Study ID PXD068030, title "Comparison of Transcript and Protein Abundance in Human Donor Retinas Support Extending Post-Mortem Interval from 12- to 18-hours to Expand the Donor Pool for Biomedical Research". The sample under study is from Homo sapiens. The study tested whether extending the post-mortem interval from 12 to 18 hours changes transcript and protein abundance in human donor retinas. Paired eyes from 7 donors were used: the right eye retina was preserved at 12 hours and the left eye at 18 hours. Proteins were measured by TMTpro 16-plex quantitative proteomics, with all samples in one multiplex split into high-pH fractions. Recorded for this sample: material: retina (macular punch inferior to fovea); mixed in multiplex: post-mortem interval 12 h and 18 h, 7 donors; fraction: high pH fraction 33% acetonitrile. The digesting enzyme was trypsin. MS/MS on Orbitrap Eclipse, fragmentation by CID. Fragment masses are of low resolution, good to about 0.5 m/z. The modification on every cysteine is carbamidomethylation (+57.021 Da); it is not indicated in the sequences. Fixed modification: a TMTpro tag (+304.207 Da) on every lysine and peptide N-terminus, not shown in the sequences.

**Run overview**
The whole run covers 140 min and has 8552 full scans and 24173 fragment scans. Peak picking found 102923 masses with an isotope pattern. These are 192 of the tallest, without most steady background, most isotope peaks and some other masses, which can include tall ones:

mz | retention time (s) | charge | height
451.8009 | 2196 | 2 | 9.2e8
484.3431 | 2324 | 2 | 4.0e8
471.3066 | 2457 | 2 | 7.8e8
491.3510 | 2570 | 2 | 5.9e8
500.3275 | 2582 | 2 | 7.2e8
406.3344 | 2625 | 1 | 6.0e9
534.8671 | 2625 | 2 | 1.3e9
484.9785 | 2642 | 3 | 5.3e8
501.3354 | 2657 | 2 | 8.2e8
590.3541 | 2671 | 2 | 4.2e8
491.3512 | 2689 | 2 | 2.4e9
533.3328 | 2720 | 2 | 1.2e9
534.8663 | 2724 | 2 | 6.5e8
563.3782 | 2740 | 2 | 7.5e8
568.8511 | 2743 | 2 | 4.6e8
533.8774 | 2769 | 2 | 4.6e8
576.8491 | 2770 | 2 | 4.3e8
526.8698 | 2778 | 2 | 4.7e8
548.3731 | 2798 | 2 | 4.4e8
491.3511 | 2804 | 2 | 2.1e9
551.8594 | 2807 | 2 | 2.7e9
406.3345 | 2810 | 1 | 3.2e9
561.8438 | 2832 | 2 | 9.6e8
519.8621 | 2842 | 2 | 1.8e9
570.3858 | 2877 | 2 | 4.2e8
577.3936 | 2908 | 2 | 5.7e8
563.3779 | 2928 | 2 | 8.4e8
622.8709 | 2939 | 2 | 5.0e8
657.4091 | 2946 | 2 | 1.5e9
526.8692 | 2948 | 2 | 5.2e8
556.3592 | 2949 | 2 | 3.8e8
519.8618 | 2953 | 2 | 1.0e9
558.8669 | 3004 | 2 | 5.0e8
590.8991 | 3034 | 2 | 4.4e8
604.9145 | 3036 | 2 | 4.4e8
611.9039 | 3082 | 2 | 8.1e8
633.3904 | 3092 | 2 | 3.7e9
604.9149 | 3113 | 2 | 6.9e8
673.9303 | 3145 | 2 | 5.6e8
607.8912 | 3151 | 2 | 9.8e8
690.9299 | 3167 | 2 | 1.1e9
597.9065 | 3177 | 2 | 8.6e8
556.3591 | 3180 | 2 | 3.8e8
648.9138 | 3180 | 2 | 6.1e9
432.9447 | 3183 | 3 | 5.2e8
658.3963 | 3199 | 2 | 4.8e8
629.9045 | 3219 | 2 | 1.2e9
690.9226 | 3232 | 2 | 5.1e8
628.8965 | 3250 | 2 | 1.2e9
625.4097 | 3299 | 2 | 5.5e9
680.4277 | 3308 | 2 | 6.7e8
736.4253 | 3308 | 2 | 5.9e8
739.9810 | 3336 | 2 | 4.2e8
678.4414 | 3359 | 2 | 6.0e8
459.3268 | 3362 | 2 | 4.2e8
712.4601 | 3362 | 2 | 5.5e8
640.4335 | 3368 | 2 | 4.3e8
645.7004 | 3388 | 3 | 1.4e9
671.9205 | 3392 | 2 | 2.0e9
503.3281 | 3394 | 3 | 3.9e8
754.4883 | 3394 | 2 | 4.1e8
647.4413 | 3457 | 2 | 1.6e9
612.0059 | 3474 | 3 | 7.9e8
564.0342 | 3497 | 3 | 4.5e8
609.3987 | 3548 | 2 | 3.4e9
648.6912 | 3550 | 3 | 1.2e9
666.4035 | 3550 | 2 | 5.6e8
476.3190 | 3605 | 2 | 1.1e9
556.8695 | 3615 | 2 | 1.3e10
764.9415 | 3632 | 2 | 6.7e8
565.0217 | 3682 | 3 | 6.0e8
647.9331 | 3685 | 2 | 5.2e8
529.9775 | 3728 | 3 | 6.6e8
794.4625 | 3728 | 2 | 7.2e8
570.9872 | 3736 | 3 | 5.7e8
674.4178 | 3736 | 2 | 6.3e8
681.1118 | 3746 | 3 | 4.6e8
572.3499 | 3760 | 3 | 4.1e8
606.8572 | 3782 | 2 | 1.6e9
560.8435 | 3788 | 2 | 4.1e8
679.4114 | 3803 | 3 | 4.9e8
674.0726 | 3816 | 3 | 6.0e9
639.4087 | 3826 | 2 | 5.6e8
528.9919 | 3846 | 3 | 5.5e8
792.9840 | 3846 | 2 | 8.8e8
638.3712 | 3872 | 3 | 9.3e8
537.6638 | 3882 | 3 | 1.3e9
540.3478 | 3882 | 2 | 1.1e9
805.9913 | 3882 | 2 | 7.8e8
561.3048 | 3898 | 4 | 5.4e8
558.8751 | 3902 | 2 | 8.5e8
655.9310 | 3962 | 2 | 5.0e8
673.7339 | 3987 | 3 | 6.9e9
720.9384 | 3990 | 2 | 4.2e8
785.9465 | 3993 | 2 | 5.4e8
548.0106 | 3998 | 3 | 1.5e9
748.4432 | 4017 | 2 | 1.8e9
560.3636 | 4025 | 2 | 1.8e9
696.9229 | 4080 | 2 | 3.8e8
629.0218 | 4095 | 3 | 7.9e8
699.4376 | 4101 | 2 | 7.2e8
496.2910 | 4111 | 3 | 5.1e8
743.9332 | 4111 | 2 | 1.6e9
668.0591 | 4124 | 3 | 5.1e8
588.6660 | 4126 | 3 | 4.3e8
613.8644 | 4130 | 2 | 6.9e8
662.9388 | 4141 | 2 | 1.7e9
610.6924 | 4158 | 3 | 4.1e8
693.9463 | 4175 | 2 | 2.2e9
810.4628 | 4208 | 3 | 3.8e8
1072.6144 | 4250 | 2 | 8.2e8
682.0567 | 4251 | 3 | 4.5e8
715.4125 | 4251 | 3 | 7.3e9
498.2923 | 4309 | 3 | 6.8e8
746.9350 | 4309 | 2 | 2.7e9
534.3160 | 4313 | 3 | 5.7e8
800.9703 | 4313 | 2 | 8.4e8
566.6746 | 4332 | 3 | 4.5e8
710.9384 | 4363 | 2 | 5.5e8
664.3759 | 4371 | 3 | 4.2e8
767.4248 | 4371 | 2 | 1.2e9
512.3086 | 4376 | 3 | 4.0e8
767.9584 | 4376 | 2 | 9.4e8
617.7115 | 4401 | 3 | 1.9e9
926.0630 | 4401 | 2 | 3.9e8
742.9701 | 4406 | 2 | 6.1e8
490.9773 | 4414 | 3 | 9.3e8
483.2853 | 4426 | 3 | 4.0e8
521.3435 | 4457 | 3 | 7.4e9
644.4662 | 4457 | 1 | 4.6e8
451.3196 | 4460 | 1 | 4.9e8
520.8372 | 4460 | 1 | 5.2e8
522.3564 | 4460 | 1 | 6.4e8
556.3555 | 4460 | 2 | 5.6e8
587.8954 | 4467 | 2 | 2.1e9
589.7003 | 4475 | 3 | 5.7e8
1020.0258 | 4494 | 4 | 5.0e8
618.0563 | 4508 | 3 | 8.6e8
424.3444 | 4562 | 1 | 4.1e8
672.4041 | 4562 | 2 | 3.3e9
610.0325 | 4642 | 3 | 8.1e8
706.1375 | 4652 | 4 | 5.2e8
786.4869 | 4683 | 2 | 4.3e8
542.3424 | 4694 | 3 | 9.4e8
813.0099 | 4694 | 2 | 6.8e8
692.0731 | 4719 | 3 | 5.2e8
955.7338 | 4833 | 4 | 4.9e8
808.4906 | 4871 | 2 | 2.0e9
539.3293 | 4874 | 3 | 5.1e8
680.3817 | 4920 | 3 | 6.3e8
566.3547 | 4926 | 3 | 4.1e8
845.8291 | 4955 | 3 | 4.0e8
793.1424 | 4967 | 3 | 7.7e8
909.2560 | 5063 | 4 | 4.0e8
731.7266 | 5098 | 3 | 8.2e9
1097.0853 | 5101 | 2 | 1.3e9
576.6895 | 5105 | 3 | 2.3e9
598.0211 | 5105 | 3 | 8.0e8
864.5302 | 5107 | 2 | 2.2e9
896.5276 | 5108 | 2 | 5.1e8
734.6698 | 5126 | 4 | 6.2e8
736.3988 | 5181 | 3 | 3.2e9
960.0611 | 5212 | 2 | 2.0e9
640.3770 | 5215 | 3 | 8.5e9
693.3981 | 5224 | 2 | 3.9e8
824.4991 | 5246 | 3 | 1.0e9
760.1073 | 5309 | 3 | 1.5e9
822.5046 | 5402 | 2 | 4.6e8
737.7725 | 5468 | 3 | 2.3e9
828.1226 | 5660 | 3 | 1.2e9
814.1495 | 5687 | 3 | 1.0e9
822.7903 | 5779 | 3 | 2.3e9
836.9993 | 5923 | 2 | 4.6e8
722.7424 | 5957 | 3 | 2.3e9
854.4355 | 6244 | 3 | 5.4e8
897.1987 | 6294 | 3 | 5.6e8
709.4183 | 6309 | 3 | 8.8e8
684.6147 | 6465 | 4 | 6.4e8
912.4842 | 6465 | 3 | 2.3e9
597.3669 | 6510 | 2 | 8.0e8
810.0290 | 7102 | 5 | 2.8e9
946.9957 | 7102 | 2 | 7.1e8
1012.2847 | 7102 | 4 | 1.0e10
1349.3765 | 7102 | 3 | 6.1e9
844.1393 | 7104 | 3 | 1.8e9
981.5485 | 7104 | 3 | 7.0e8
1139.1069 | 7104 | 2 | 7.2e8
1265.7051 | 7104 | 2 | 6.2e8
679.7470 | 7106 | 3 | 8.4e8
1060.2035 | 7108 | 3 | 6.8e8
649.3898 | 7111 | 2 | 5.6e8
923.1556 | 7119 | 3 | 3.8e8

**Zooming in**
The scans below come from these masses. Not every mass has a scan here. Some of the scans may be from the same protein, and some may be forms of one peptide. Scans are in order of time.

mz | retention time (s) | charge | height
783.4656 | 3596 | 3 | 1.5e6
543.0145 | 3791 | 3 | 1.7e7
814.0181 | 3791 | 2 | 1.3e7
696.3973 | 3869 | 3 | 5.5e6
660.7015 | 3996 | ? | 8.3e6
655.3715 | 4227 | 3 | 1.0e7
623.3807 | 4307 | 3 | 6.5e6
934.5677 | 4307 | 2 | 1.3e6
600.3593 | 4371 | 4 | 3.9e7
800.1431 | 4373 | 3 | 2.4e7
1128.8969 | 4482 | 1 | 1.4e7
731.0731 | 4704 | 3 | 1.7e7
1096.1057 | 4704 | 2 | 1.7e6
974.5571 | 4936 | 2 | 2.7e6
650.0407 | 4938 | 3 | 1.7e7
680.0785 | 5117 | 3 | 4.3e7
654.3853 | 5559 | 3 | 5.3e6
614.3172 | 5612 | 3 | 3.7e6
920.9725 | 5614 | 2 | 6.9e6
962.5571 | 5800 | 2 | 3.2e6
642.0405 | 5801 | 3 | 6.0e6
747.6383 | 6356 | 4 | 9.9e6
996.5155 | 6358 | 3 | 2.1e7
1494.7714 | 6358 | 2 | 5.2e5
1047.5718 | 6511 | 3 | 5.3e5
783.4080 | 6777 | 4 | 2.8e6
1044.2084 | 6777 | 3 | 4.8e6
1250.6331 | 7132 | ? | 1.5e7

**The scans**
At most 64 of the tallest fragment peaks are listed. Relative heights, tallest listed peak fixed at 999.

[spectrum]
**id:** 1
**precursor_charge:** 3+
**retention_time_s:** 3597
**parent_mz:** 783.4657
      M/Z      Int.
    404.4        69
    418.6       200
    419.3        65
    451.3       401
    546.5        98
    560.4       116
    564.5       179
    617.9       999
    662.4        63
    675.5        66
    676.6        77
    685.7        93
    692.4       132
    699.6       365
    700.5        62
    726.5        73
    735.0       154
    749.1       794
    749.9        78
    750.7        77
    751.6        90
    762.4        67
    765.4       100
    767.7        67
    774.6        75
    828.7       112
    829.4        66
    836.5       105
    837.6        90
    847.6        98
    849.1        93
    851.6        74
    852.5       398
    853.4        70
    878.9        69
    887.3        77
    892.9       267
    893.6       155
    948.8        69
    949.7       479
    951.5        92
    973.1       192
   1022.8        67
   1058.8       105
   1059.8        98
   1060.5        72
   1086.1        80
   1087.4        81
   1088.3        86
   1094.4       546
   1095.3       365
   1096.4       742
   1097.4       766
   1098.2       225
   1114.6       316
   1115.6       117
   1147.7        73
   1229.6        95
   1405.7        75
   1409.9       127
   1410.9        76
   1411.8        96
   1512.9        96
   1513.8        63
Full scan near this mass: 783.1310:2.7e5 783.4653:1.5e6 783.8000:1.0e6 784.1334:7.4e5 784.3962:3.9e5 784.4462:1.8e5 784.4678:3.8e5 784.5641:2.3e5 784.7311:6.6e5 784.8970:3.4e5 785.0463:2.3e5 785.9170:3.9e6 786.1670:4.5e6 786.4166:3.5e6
Interpreted peaks: 451.3: y1 +K, 564.5: y2 +L, 692.4: y3 +Q, 852.5: y4 +C, 951.5: y5 +V, 1114.6: y6 +Y, 1229.6: y7 +D, 1512.9: y10 +PSV, 973.1: y11^2 +K, 404.4: b1 +V, 836.5: b2 +K, 560.4: b5^2 +PSV, 617.9: b6^2 +D, 699.6: b7^2 +Y, 749.1: b8^2 +V, 829.4: b9^2 +C, 892.9: b10^2 +Q, 949.7: b11^2 +L, 546.5: y2-18, 675.5: y3-17, 853.4: y4 iso1, 1115.6: y6 iso1, 1513.8: y10 iso1
Peptide call: VKPSVDYVCQLK (confidence 99%)
Protein: Glutathione S-transferase LANCL1 (LANCL1, O43813)

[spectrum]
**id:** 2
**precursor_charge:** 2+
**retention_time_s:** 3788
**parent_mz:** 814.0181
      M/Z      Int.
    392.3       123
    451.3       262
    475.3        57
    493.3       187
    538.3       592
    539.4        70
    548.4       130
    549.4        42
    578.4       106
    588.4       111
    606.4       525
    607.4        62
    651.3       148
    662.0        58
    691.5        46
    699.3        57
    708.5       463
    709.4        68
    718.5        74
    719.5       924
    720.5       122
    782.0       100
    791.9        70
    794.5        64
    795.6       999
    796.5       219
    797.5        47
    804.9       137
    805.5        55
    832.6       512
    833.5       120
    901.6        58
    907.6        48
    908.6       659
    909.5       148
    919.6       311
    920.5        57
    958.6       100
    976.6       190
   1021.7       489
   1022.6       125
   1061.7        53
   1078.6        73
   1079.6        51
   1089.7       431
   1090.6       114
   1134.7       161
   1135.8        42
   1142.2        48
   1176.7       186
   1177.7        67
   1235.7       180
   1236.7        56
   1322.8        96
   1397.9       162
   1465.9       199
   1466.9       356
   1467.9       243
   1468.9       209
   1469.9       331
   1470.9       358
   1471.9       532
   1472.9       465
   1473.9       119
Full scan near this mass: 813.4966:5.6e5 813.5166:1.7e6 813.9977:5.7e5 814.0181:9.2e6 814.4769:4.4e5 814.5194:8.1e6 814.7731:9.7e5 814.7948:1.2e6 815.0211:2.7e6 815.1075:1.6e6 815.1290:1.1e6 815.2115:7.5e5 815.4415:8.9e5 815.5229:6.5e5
Interpreted peaks: 451.3: y1 +K, 538.3: y2 +S, 651.3: y3 +I, 708.5: y4 +G, 795.6: y5 +S, 908.6: y6 +I, 1021.7: y7 +I, 1134.7: y8 +I, 1235.7: y9 +T, 392.3: b1 +S, 493.3: b2 +T, 606.4: b3 +I, 719.5: b4 +I, 832.6: b5 +I, 919.6: b6 +S, 976.6: b7 +G, 1089.7: b8 +I, 1176.7: b9 +S, 475.3: b2-18, 588.4: b3-18, 901.6: b6-18, 958.6: b7-18, 578.4: a3, 1061.7: a8, 804.9: precursor-18^2, 539.4: y2 iso1, 607.4: b3 iso1, 709.4: y4 iso1, 720.5: b4 iso1, 796.5: y5 iso1, 833.5: b5 iso1, 909.5: y6 iso1, 920.5: b6 iso1, 1022.6: y7 iso1, 1090.6: b8 iso1, 1135.8: y8 iso1, 1177.7: b9 iso1, 1236.7: y9 iso1
Peptide call: STIIISGISK (confidence 99%)
Protein: C2 domain-containing protein 2 (C2CD2, Q9Y426)

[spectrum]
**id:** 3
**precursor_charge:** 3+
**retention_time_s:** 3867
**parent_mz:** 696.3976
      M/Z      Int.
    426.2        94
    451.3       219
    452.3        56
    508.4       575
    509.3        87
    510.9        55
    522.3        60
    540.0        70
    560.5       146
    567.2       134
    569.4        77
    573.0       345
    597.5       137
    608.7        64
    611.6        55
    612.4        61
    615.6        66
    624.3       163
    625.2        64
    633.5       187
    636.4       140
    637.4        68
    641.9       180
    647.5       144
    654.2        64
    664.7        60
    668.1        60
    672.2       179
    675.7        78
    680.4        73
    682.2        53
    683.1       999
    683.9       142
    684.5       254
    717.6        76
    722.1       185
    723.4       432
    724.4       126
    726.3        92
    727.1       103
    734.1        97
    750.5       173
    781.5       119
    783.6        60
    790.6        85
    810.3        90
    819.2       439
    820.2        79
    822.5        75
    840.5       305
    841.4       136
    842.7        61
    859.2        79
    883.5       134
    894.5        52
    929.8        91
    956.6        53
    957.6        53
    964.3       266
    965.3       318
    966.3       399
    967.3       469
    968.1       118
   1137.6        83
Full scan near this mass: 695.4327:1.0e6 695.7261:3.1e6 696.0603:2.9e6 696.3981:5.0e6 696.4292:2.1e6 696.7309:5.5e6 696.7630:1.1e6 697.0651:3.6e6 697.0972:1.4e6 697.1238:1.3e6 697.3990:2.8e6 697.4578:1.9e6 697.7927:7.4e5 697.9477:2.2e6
Interpreted peaks: 451.3: y1 +K, 508.4: y2 +G, 636.4: y3 +Q, 723.4: y4 +S, 822.5: y5 +V, 840.5: b4, 1137.6: b7 +PSL, 569.4: b7^2, 633.5: b8^2 +Q, 683.1: b9^2 +V, 726.3: b10^2 +S, 790.6: b11^2 +Q, 819.2: b12^2 +G, 560.5: b7-18^2, 717.6: b10-18^2, 781.5: b11-18^2, 624.3: y9^2 or b8-18^2, 452.3: y1 iso1, 509.3: y2 iso1, 637.4: y3 iso1, 724.4: y4 iso1, 841.4: b4 iso1
Peptide call: YLMQPSLQVSQGK (confidence 99%)
Protein: Glutathione S-transferase LANCL1 (LANCL1, O43813)

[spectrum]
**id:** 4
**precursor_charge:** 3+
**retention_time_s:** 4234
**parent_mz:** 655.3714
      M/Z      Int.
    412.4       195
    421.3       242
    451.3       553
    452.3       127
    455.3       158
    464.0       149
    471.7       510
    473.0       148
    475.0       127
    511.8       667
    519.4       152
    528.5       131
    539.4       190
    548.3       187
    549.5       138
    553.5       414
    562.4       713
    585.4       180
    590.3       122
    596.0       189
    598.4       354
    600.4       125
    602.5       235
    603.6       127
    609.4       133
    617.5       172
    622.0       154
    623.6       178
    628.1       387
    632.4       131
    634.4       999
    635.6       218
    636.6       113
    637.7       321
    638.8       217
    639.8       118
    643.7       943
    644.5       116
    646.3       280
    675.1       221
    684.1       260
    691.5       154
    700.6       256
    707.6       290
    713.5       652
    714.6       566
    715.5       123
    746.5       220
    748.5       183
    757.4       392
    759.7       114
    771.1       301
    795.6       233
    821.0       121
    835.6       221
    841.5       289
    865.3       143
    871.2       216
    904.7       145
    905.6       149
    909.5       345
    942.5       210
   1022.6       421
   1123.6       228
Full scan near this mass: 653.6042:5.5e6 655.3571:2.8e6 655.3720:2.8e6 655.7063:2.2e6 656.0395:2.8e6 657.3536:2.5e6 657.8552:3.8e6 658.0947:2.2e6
Interpreted peaks: 451.3: y1 +K, 598.4: y2 +M[Oxidation], 713.5: y3 +D, 841.5: y4 +Q, 421.3: y4^2, 942.5: y5 +T, 471.7: y5^2, 528.5: y6^2 +L, 585.4: y7^2 +N, 519.4: b2 +LT, 632.4: b3 +L, 795.6: b4 +Y, 909.5: b5 +N, 455.3: b5^2, 1022.6: b6 +L, 511.8: b6^2, 1123.6: b7 +T, 562.4: b7^2, 684.1: b9^2 +QD, 757.4: b10^2 +M[Oxidation], 553.5: b7-18^2, 617.5: b8-18^2, 748.5: b10-18^2, 452.3: y1 iso1
Peptide call: LTLYNLTQDM[Oxidation]K (confidence 99%)
Protein: Glutathione S-transferase LANCL1 (LANCL1, O43813)

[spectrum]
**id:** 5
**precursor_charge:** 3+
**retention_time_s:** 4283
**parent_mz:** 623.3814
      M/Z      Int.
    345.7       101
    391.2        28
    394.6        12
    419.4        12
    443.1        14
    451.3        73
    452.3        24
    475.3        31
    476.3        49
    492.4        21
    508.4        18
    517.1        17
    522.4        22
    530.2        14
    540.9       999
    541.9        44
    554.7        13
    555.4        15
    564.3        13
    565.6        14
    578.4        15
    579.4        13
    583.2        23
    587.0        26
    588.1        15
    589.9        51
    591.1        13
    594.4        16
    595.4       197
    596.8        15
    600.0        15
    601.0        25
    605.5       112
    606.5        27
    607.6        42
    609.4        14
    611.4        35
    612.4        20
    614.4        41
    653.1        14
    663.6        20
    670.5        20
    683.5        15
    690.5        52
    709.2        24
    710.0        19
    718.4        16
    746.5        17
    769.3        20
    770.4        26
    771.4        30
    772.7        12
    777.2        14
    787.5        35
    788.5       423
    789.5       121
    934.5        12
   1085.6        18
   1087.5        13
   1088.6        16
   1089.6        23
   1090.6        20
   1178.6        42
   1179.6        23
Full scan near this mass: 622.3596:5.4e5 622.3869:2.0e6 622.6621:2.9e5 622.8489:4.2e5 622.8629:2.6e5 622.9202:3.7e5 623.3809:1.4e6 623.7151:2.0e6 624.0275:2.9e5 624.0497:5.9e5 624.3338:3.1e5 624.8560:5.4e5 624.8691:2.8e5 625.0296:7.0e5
Interpreted peaks: 451.3: y1 +K, 522.4: y2 +A, 690.5: y4 +PA, 345.7: y4^2, 789.5: y5 +V, 540.9: y8^2 +PPP, 788.5: b4, 1178.6: b8, 589.9: b8^2, 770.4: b4-18, 452.3: y1 iso1, 1179.6: b8 iso1
Peptide call: SWPIPPPVPAAK (confidence 99%)
Protein: C2 domain-containing protein 2 (C2CD2, Q9Y426)

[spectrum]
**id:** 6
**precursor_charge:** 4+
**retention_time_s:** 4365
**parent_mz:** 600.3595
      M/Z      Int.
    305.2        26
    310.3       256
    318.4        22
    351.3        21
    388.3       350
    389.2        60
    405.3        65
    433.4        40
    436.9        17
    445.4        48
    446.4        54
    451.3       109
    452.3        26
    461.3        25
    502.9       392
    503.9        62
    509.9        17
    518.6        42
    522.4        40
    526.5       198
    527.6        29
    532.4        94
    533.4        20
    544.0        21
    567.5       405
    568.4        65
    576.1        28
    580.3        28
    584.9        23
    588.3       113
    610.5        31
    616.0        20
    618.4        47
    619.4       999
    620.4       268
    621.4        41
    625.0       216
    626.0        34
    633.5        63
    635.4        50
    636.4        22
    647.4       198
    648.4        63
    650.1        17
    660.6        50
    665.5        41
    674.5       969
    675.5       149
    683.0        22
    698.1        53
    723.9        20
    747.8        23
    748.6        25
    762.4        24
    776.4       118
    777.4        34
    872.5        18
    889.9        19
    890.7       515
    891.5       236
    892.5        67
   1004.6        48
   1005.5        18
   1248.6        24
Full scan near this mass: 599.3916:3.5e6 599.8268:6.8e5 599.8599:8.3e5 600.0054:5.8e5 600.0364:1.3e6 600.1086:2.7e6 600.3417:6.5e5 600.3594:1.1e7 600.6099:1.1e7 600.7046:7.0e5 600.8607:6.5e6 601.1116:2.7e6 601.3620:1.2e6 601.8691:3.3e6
Interpreted peaks: 451.3: y1 +K, 522.4: y2 +A, 619.4: y3 +P, 310.3: y3^2, 526.5: y4^2 +K, 633.5: y6^2 +DV, 698.1: y7^2 +E, 762.4: b4, 1004.6: b6 +EI, 502.9: b6^2, 567.5: b7^2 +E, 1248.6: b8 +D, 625.0: b8^2, 674.5: b9^2 +V, 890.7: b10^2 +K, 433.4: y1-18, 452.3: y1 iso1, 620.4: y3 iso1, 1005.5: b6 iso1
Peptide call: WLSAEIEDVKPAK (confidence 99%)
Protein: NADH dehydrogenase [ubiquinone] 1 alpha subcomplex subunit 9, mitochondrial (NDUFA9, Q16795)

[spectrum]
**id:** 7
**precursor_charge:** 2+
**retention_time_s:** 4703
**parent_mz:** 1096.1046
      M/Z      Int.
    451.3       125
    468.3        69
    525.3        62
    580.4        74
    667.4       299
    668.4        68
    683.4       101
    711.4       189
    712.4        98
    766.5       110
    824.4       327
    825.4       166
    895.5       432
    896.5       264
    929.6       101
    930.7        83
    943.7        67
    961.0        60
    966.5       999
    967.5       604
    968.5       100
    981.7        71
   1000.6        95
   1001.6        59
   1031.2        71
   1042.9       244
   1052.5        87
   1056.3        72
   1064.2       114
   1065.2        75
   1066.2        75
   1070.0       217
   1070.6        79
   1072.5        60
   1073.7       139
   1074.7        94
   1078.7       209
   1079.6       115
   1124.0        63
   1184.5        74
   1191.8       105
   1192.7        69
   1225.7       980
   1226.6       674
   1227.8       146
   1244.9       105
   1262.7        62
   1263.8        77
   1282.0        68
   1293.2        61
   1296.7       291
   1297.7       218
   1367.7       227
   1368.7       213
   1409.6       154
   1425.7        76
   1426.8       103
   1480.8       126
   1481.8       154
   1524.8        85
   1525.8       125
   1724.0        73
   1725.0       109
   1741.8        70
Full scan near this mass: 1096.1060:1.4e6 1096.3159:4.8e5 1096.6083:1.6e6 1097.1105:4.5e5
Interpreted peaks: 451.3: y1 +K, 580.4: y2 +E, 667.4: y3 +S, 766.5: y4 +V, 929.6: y5 +Y, 1000.6: y6 +A, 1225.7: y8 +PQ, 1296.7: y9 +A, 1367.7: y10 +A, 1480.8: y11 +L, 1724.0: y13 +GW, 468.3: b1 +Y, 525.3: b2 +G, 711.4: b3 +W, 824.4: b4 +L, 895.5: b5 +A, 966.5: b6 +A, 1262.7: b9 +PQA, 1425.7: b10 +Y, 1524.8: b11 +V, 683.4: a3, 668.4: y3 iso1, 712.4: b3 iso1, 825.4: b4 iso1, 896.5: b5 iso1, 967.5: b6 iso1, 1001.6: y6 iso1, 1226.6: y8 iso1, 1297.7: y9 iso1, 1368.7: y10 iso1
Peptide call: YGWLAAPQAYVSEK (confidence 99%)
Protein: 1,4-alpha-glucan-branching enzyme (GBE1, Q04446)

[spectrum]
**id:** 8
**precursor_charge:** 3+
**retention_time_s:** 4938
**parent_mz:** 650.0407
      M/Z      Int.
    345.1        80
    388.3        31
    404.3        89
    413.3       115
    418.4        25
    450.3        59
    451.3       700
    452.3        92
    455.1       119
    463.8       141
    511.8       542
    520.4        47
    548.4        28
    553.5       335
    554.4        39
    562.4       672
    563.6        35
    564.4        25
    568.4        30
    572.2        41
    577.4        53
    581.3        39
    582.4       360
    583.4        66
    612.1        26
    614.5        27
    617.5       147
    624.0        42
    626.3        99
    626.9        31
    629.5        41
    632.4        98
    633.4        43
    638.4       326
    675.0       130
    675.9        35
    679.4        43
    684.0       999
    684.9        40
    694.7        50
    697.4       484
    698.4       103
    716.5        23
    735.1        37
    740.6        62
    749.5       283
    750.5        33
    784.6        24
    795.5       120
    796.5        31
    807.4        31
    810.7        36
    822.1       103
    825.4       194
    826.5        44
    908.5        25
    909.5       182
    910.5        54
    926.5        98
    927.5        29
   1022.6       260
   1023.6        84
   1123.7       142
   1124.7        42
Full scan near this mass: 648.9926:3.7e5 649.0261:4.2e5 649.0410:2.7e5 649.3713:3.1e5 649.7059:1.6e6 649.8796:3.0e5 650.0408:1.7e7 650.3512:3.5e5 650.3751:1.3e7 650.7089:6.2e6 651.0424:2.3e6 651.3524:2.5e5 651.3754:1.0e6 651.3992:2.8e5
Relative to scan 4, this peptide measures about 15.99 Da lighter. Shared peaks include scan 4's b4, b5, b6, b6^2, b7, b7^2, b9^2 and y1. Moved by the same mass, divided by the ion's charge: scan 4's b10^2 to 749.5, y2 to 582.4, y3 to 697.4, y4 to 825.4, y4^2 to 413.3.
Interpreted peaks: 451.3: y1 +K, 582.4: y2 +M, 697.4: y3 +D, 825.4: y4 +Q, 413.3: y4^2, 926.5: y5 +T, 463.8: y5^2, 520.4: y6^2 +L, 577.4: y7^2 +N, 418.4: b1 +L, 632.4: b3 +TL, 795.5: b4 +Y, 909.5: b5 +N, 1022.6: b6 +L, 511.8: b6^2, 1123.7: b7 +T, 562.4: b7^2, 626.3: b8^2 +Q, 684.0: b9^2 +D, 749.5: b10^2 +M, 679.4: y3-18, 807.4: y4-18, 908.5: y5-18, 553.5: b7-18^2, 617.5: b8-18^2, 675.0: b9-18^2, 452.3: y1 iso1, 583.4: y2 iso1, 633.4: b3 iso1, 698.4: y3 iso1, 796.5: b4 iso1, 826.5: y4 iso1, 910.5: b5 iso1, 927.5: y5 iso1, 1023.6: b6 iso1, 1124.7: b7 iso1
Peptide call: LTLYNLTQDMK (confidence 99%)
Protein: Glutathione S-transferase LANCL1 (LANCL1, O43813)

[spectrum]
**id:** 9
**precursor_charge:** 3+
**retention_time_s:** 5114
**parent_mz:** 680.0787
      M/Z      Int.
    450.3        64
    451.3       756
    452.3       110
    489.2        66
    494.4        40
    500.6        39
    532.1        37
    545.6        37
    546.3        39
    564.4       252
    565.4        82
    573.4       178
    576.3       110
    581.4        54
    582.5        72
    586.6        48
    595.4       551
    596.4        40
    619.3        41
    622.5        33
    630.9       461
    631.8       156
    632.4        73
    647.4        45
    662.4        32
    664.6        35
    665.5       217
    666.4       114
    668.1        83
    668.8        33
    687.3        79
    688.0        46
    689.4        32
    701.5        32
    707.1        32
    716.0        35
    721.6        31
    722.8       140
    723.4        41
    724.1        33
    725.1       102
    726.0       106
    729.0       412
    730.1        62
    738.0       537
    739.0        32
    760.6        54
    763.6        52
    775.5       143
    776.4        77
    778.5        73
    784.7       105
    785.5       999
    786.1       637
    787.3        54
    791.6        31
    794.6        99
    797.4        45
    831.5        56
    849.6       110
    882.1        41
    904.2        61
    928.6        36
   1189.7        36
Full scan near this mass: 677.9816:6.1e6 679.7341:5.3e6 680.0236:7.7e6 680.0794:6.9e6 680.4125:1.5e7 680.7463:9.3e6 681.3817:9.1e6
Interpreted peaks: 451.3: y1 +K, 564.4: y2 +L, 665.5: y3 +T, 778.5: y4 +L, 849.6: y5 +A, 726.0: y10^2, 701.5: b4, 1189.7: b8, 595.4: b8^2, 630.9: b9^2 +A, 738.0: b11^2 +LT, 794.6: b12^2 +L, 760.6: y4-18, 729.0: b11-18^2, 785.5: b12-18^2, 452.3: y1 iso1, 565.4: y2 iso1, 666.4: y3 iso1
Peptide call: GLLLDCNVALTLK (confidence 99%)
Protein: ELMO domain-containing protein 2 (ELMOD2, Q8IZ81)

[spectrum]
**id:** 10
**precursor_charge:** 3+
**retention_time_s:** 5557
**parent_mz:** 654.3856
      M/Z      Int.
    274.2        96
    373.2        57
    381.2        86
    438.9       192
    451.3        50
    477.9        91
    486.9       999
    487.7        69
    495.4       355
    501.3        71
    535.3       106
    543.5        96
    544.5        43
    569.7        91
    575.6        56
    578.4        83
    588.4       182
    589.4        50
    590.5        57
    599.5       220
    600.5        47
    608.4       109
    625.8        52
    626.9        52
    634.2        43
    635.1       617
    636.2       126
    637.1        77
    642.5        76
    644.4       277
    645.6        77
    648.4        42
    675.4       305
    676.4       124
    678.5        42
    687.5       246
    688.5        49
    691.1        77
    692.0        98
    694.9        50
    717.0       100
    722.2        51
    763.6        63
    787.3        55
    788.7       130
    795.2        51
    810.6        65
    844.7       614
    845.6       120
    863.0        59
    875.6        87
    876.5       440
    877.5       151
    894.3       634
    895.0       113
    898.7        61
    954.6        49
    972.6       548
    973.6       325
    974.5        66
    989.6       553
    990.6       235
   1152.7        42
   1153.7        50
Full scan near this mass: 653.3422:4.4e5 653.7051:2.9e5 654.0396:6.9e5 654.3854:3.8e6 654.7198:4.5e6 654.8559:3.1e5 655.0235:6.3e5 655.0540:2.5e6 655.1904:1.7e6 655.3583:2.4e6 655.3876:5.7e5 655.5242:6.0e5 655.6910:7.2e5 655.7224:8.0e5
Interpreted peaks: 274.2: y2 +VR, 373.2: y3 +V, 501.3: y4 +Q, 588.4: y5 +S, 675.4: y6 +S, 875.6: y8 +SI, 972.6: y9 +P, 486.9: y9^2, 543.5: y10^2 +L, 763.6: y14^2, 535.3: b2 +MV, 648.4: b3 +L, 381.2: b4^2 +L, 876.5: b5 +D, 989.6: b6 +L, 495.4: b6^2, 687.5: b10^2, 795.2: b12^2 +SQ, 844.7: b13^2 +V, 894.3: b14^2 +V, 954.6: y9-18, 477.9: y9-18^2, 578.4: b8-18^2, 635.1: b9-18^2, 678.5: b10-18^2, 589.4: y5 iso1, 676.4: y6 iso1, 877.5: b5 iso1, 973.6: y9 iso1, 990.6: b6 iso1
Peptide call: MVLLDLPSISSQVVR (confidence 99%)
Protein: Vacuolar protein sorting-associated protein 53 homolog (VPS53, Q5VIR6)

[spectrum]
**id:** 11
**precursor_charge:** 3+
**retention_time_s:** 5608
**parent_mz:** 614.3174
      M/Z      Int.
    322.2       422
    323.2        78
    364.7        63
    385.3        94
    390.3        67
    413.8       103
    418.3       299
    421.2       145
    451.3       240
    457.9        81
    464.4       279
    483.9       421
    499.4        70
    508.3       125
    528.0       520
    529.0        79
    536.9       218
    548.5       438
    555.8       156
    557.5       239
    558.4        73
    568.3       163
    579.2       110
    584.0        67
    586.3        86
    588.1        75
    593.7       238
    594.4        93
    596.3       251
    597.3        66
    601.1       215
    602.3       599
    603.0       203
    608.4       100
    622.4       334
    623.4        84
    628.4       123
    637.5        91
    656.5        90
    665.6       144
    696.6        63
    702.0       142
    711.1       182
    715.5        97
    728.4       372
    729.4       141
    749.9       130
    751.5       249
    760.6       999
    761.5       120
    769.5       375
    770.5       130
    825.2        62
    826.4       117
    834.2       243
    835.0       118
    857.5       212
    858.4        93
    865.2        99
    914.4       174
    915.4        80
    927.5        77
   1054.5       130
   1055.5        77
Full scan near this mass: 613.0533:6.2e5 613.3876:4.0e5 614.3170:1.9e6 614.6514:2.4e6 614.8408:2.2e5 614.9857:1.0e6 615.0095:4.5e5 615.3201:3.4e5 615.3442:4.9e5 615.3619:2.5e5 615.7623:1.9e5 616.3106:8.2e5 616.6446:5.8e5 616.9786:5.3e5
Interpreted peaks: 322.2: y2 +FR, 421.2: y3 +V, 568.3: y4 +F, 728.4: y5 +C, 364.7: y5^2, 857.5: y6 +E, 914.4: y7 +G, 457.9: y7^2, 508.3: y8^2 +T, 536.9: y9^2 +G, 418.3: b1 +L, 622.4: b3 +GF, 769.5: b4 +F, 826.4: b5 +G, 927.5: b6 +T, 464.4: b6^2, 557.5: b8^2 +GE, 637.5: b9^2 +C, 711.1: b10^2 +F, 760.6: b11^2 +V, 834.2: b12^2 +F, 499.4: y8-18^2, 483.9: b7-18^2, 548.5: b8-18^2, 628.4: b9-18^2, 702.0: b10-18^2, 390.3: a1, 594.4: a3, 751.5: b11-18^2 or b4-18, 608.4: precursor-18^3, 623.4: b3 iso1, 729.4: y5 iso1, 770.5: b4 iso1, 858.4: y6 iso1, 915.4: y7 iso1
Peptide call: LGFFGTGECFVFR (confidence 99%)
Protein: TBC1 domain family member 24 (TBC1D24, Q9ULP9)

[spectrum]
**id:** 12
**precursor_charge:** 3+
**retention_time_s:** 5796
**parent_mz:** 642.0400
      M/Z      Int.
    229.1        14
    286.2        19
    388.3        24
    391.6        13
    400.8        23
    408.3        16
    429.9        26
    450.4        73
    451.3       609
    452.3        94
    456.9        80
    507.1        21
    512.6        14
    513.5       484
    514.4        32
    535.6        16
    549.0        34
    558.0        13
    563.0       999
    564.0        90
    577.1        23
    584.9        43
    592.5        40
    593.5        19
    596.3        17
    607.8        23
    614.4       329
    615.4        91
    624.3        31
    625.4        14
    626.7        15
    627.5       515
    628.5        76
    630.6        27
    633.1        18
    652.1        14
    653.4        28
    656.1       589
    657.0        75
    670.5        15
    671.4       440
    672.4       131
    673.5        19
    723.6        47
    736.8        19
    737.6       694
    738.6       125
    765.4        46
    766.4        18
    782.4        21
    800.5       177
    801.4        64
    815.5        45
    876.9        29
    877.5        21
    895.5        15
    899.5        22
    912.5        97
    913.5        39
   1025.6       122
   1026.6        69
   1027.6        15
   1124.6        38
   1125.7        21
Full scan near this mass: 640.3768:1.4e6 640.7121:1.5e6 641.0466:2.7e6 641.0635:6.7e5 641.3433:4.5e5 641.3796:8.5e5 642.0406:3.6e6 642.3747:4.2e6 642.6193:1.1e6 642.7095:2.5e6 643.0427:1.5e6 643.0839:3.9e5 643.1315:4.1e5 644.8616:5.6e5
Interpreted peaks: 451.3: y1 +K, 614.4: y2 +Y, 671.4: y3 +G, 800.5: y4 +E, 400.8: y4^2, 899.5: y5 +V, 450.4: y5^2, 765.4: b4, 912.5: b5 +F, 456.9: b5^2, 1025.6: b6 +L, 513.5: b6^2, 1124.6: b7 +V, 563.0: b7^2, 627.5: b8^2 +E, 656.1: b9^2 +G, 737.6: b10^2 +Y, 653.4: y3-18, 782.4: y4-18, 452.3: y1 iso1, 615.4: y2 iso1, 672.4: y3 iso1, 766.4: b4 iso1, 801.4: y4 iso1, 913.5: b5 iso1, 1026.6: b6 iso1, 1125.7: b7 iso1
Peptide call: VFDVFLVEGYK (confidence 99%)
Protein: TBC1 domain family member 24 (TBC1D24, Q9ULP9)

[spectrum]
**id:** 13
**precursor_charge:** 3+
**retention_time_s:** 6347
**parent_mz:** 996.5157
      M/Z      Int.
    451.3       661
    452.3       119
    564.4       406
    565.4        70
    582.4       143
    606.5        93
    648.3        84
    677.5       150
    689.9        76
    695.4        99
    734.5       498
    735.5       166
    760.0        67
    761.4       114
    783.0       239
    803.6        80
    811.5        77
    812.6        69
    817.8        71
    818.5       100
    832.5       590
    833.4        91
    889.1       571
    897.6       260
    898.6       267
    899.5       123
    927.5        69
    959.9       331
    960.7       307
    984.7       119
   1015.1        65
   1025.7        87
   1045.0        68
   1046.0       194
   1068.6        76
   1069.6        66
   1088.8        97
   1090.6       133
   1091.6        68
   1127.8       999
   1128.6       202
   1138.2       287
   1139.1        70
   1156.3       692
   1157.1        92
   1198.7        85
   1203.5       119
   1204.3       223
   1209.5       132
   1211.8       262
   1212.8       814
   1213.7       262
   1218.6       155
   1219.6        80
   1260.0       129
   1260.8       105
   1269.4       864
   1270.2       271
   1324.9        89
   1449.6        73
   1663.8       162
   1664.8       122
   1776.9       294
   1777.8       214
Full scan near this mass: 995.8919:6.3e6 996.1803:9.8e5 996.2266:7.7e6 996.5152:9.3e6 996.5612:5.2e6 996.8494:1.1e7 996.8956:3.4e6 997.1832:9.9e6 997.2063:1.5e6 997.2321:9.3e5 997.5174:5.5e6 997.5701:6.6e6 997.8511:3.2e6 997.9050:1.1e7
Interpreted peaks: 451.3: y1 +K, 564.4: y2 +L, 677.5: y3 +L, 734.5: y4 +G, 897.6: y5 +Y, 1025.7: y6 +Q, 1211.8: y7 +W, 606.5: y7^2, 1324.9: y8 +I, 1204.3: y17^2, 927.5: b5, 1090.6: b6 +Y, 1218.6: b7 +Q, 689.9: b8^2 +C, 1449.6: b9 +A, 783.0: b10^2 +D, 1663.8: b11 +V, 832.5: b11^2, 1776.9: b12 +I, 889.1: b12^2, 1046.0: b14^2 +WQ, 1127.8: b15^2 +Y, 1156.3: b16^2 +G, 1212.8: b17^2 +L, 1269.4: b18^2 +L, 452.3: y1 iso1, 565.4: y2 iso1, 735.5: y4 iso1, 1091.6: b6 iso1, 1219.6: b7 iso1, 1664.8: b11 iso1, 1777.8: b12 iso1
Peptide call: YLCDAYQCADVIWQYGLLK (confidence 99%)
Protein: Glutathione S-transferase LANCL1 (LANCL1, O43813)

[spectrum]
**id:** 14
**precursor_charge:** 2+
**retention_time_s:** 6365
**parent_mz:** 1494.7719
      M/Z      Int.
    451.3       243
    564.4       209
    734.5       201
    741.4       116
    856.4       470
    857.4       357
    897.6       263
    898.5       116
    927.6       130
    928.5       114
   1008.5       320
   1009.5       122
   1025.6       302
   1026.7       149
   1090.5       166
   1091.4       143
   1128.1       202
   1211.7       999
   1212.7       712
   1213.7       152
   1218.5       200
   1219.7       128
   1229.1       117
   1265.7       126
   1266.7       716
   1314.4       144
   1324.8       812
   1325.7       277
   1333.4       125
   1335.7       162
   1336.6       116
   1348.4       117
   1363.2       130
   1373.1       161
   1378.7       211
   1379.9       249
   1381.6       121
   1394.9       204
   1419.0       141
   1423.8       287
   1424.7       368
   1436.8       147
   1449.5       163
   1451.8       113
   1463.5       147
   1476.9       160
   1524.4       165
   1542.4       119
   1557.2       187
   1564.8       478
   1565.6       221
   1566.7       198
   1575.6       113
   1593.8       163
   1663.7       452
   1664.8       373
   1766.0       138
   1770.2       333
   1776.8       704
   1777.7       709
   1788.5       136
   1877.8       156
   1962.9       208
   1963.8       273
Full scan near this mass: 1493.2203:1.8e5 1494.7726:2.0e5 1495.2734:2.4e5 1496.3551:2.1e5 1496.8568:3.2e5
Interpreted peaks: 451.3: y1 +K, 564.4: y2 +L, 734.5: y4 +GL, 897.6: y5 +Y, 1025.6: y6 +Q, 1211.7: y7 +W, 1324.8: y8 +I, 1423.8: y9 +V, 1770.2: y12 +CAD, 741.4: b3 +YLC, 856.4: b4 +D, 927.6: b5 +A, 1090.5: b6 +Y, 1218.5: b7 +Q, 1378.7: b8 +C, 1564.8: b10 +AD, 1663.7: b11 +V, 1776.8: b12 +I, 1962.9: b13 +W, 898.5: y5 iso1, 1026.7: y6 iso1, 1091.4: b6 iso1, 1212.7: y7 iso1, 1219.7: b7 iso1, 1325.7: y8 iso1, 1565.6: b10 iso1, 1664.8: b11 iso1, 1777.7: b12 iso1, 1963.8: b13 iso1
Peptide call: YLCDAYQCADVIWQYGLLK as its M+1 isotope (confidence 99%)
Protein: Glutathione S-transferase LANCL1 (LANCL1, O43813)

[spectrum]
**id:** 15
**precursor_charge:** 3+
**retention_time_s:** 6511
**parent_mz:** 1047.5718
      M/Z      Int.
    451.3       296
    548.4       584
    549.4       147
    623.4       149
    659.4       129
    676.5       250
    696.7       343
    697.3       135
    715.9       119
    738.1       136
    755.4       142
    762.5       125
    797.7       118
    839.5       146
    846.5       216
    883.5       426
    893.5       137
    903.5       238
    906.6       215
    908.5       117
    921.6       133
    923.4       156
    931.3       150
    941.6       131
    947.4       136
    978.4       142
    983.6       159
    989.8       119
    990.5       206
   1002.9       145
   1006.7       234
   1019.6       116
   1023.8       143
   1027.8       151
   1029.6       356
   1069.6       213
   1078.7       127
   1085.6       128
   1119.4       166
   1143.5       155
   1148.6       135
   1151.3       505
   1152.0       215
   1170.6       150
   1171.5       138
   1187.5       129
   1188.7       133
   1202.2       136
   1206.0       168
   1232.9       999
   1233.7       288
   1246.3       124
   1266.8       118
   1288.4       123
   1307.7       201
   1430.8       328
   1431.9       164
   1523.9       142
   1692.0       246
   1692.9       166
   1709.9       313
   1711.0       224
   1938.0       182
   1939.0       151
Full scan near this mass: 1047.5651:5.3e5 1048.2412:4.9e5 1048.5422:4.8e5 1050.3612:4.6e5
Interpreted peaks: 451.3: y1 +K, 548.4: y2 +P, 676.5: y3 +Q, 1430.8: y10, 715.9: y10^2, 990.5: b6, 1523.9: b10, 1709.9: b12 +SV, 1069.6: b16^2, 1232.9: b19^2 +VNI, 659.4: y3-17, 846.5: b12-18^2, 1148.6: a7, 762.5: b10^2 or a4, 903.5: y5 or b5, 1119.4: y17^2 or b17^2, 549.4: y2 iso1, 1431.9: y10 iso1, 1711.0: b12 iso1
Peptide call: EDLQISWSFISVPEMAVNIQPK as its M+1 isotope (confidence 90%)
Protein: C2 domain-containing protein 2 (C2CD2, Q9Y426)

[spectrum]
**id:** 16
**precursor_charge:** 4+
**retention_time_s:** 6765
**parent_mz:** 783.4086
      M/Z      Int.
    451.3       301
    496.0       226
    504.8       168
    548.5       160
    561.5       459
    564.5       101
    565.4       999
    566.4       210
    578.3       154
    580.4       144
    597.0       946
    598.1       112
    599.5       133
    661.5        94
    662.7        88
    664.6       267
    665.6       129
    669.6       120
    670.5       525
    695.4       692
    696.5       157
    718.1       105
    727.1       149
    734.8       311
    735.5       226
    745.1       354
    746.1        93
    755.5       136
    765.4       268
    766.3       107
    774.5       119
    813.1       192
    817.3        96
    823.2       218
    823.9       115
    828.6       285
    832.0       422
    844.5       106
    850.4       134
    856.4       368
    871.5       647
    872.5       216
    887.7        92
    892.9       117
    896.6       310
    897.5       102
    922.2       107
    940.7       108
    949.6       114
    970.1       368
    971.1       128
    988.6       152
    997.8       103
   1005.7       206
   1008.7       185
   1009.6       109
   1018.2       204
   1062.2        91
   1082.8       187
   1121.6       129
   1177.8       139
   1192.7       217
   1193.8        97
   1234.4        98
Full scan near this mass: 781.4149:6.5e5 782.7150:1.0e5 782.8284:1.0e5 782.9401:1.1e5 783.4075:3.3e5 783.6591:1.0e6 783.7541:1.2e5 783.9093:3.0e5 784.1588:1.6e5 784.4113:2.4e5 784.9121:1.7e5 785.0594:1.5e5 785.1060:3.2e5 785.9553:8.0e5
Interpreted peaks: 451.3: y1 +K, 565.4: y2 +N, 664.6: y3 +V, 949.6: y6 +GDL, 745.1: y10^2, 832.0: y12^2 +SS, 896.6: y13^2 +E, 970.1: y14^2 +F, 1005.7: y15^2 +A, 1062.2: y16^2 +L, 774.5: b4, 1008.7: b6 +SF, 1121.6: b7 +L, 1192.7: b8 +A, 1018.2: b15^2, 1177.8: b18^2 +FGD, 844.5: b5-17, 813.1: b12-18^2, 1234.4: b19^2 or y19-18^2, 566.4: y2 iso1, 665.6: y3 iso1, 1009.6: b6 iso1, 1193.8: b8 iso1
Peptide call: LIDQSFLAFESSCMTFGDLVNK (confidence 99%)
Protein: TBC1 domain family member 24 (TBC1D24, Q9ULP9)

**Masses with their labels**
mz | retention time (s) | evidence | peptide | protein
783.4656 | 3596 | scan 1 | VKPSVDYVCQLK | LANCL1
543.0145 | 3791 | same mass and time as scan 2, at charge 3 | STIIISGISK | C2CD2
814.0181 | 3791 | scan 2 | STIIISGISK | C2CD2
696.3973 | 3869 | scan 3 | YLMQPSLQVSQGK | LANCL1
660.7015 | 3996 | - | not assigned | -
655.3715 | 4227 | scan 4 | LTLYNLTQDM[Oxidation]K | LANCL1
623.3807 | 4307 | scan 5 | SWPIPPPVPAAK | C2CD2
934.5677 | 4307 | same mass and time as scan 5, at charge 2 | SWPIPPPVPAAK | C2CD2
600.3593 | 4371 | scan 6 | WLSAEIEDVKPAK | NDUFA9
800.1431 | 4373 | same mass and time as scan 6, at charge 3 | WLSAEIEDVKPAK | NDUFA9
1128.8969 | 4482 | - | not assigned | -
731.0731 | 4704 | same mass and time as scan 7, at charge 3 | YGWLAAPQAYVSEK | GBE1
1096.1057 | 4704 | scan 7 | YGWLAAPQAYVSEK | GBE1
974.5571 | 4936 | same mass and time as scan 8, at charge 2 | LTLYNLTQDMK | LANCL1
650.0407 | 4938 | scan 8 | LTLYNLTQDMK | LANCL1
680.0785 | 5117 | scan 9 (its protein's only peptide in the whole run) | GLLLDCNVALTLK | ELMOD2 (rests on one peptide)
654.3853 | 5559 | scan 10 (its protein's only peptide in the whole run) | MVLLDLPSISSQVVR | VPS53 (rests on one peptide)
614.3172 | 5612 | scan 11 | LGFFGTGECFVFR | TBC1D24
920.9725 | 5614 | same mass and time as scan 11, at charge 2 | LGFFGTGECFVFR | TBC1D24
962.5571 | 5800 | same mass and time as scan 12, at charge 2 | VFDVFLVEGYK | TBC1D24
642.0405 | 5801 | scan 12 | VFDVFLVEGYK | TBC1D24
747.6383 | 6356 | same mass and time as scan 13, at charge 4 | YLCDAYQCADVIWQYGLLK | LANCL1
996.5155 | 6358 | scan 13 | YLCDAYQCADVIWQYGLLK | LANCL1
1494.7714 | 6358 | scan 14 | YLCDAYQCADVIWQYGLLK as its M+1 isotope | LANCL1
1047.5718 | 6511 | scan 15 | EDLQISWSFISVPEMAVNIQPK as its M+1 isotope | C2CD2
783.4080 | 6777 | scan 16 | LIDQSFLAFESSCMTFGDLVNK | TBC1D24
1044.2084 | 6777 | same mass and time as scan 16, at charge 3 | LIDQSFLAFESSCMTFGDLVNK | TBC1D24
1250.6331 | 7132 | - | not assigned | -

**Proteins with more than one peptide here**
- Scans 1, 3, 4, 8, 13 and 14: 4 peptides of Glutathione S-transferase LANCL1 (LANCL1, O43813). These scans cover residues 227-239, 244-255, 298-316 and 333-343 of its 399 residues.
- Scans 2, 5 and 15: 3 peptides of C2 domain-containing protein 2 (C2CD2, Q9Y426). These scans cover residues 174-195, 392-403 and 511-520 of its 696 residues.
- Scans 11, 12 and 16: 3 peptides of TBC1 domain family member 24 (TBC1D24, Q9ULP9). These scans cover residues 168-189, 228-238 and 422-434 of its 559 residues.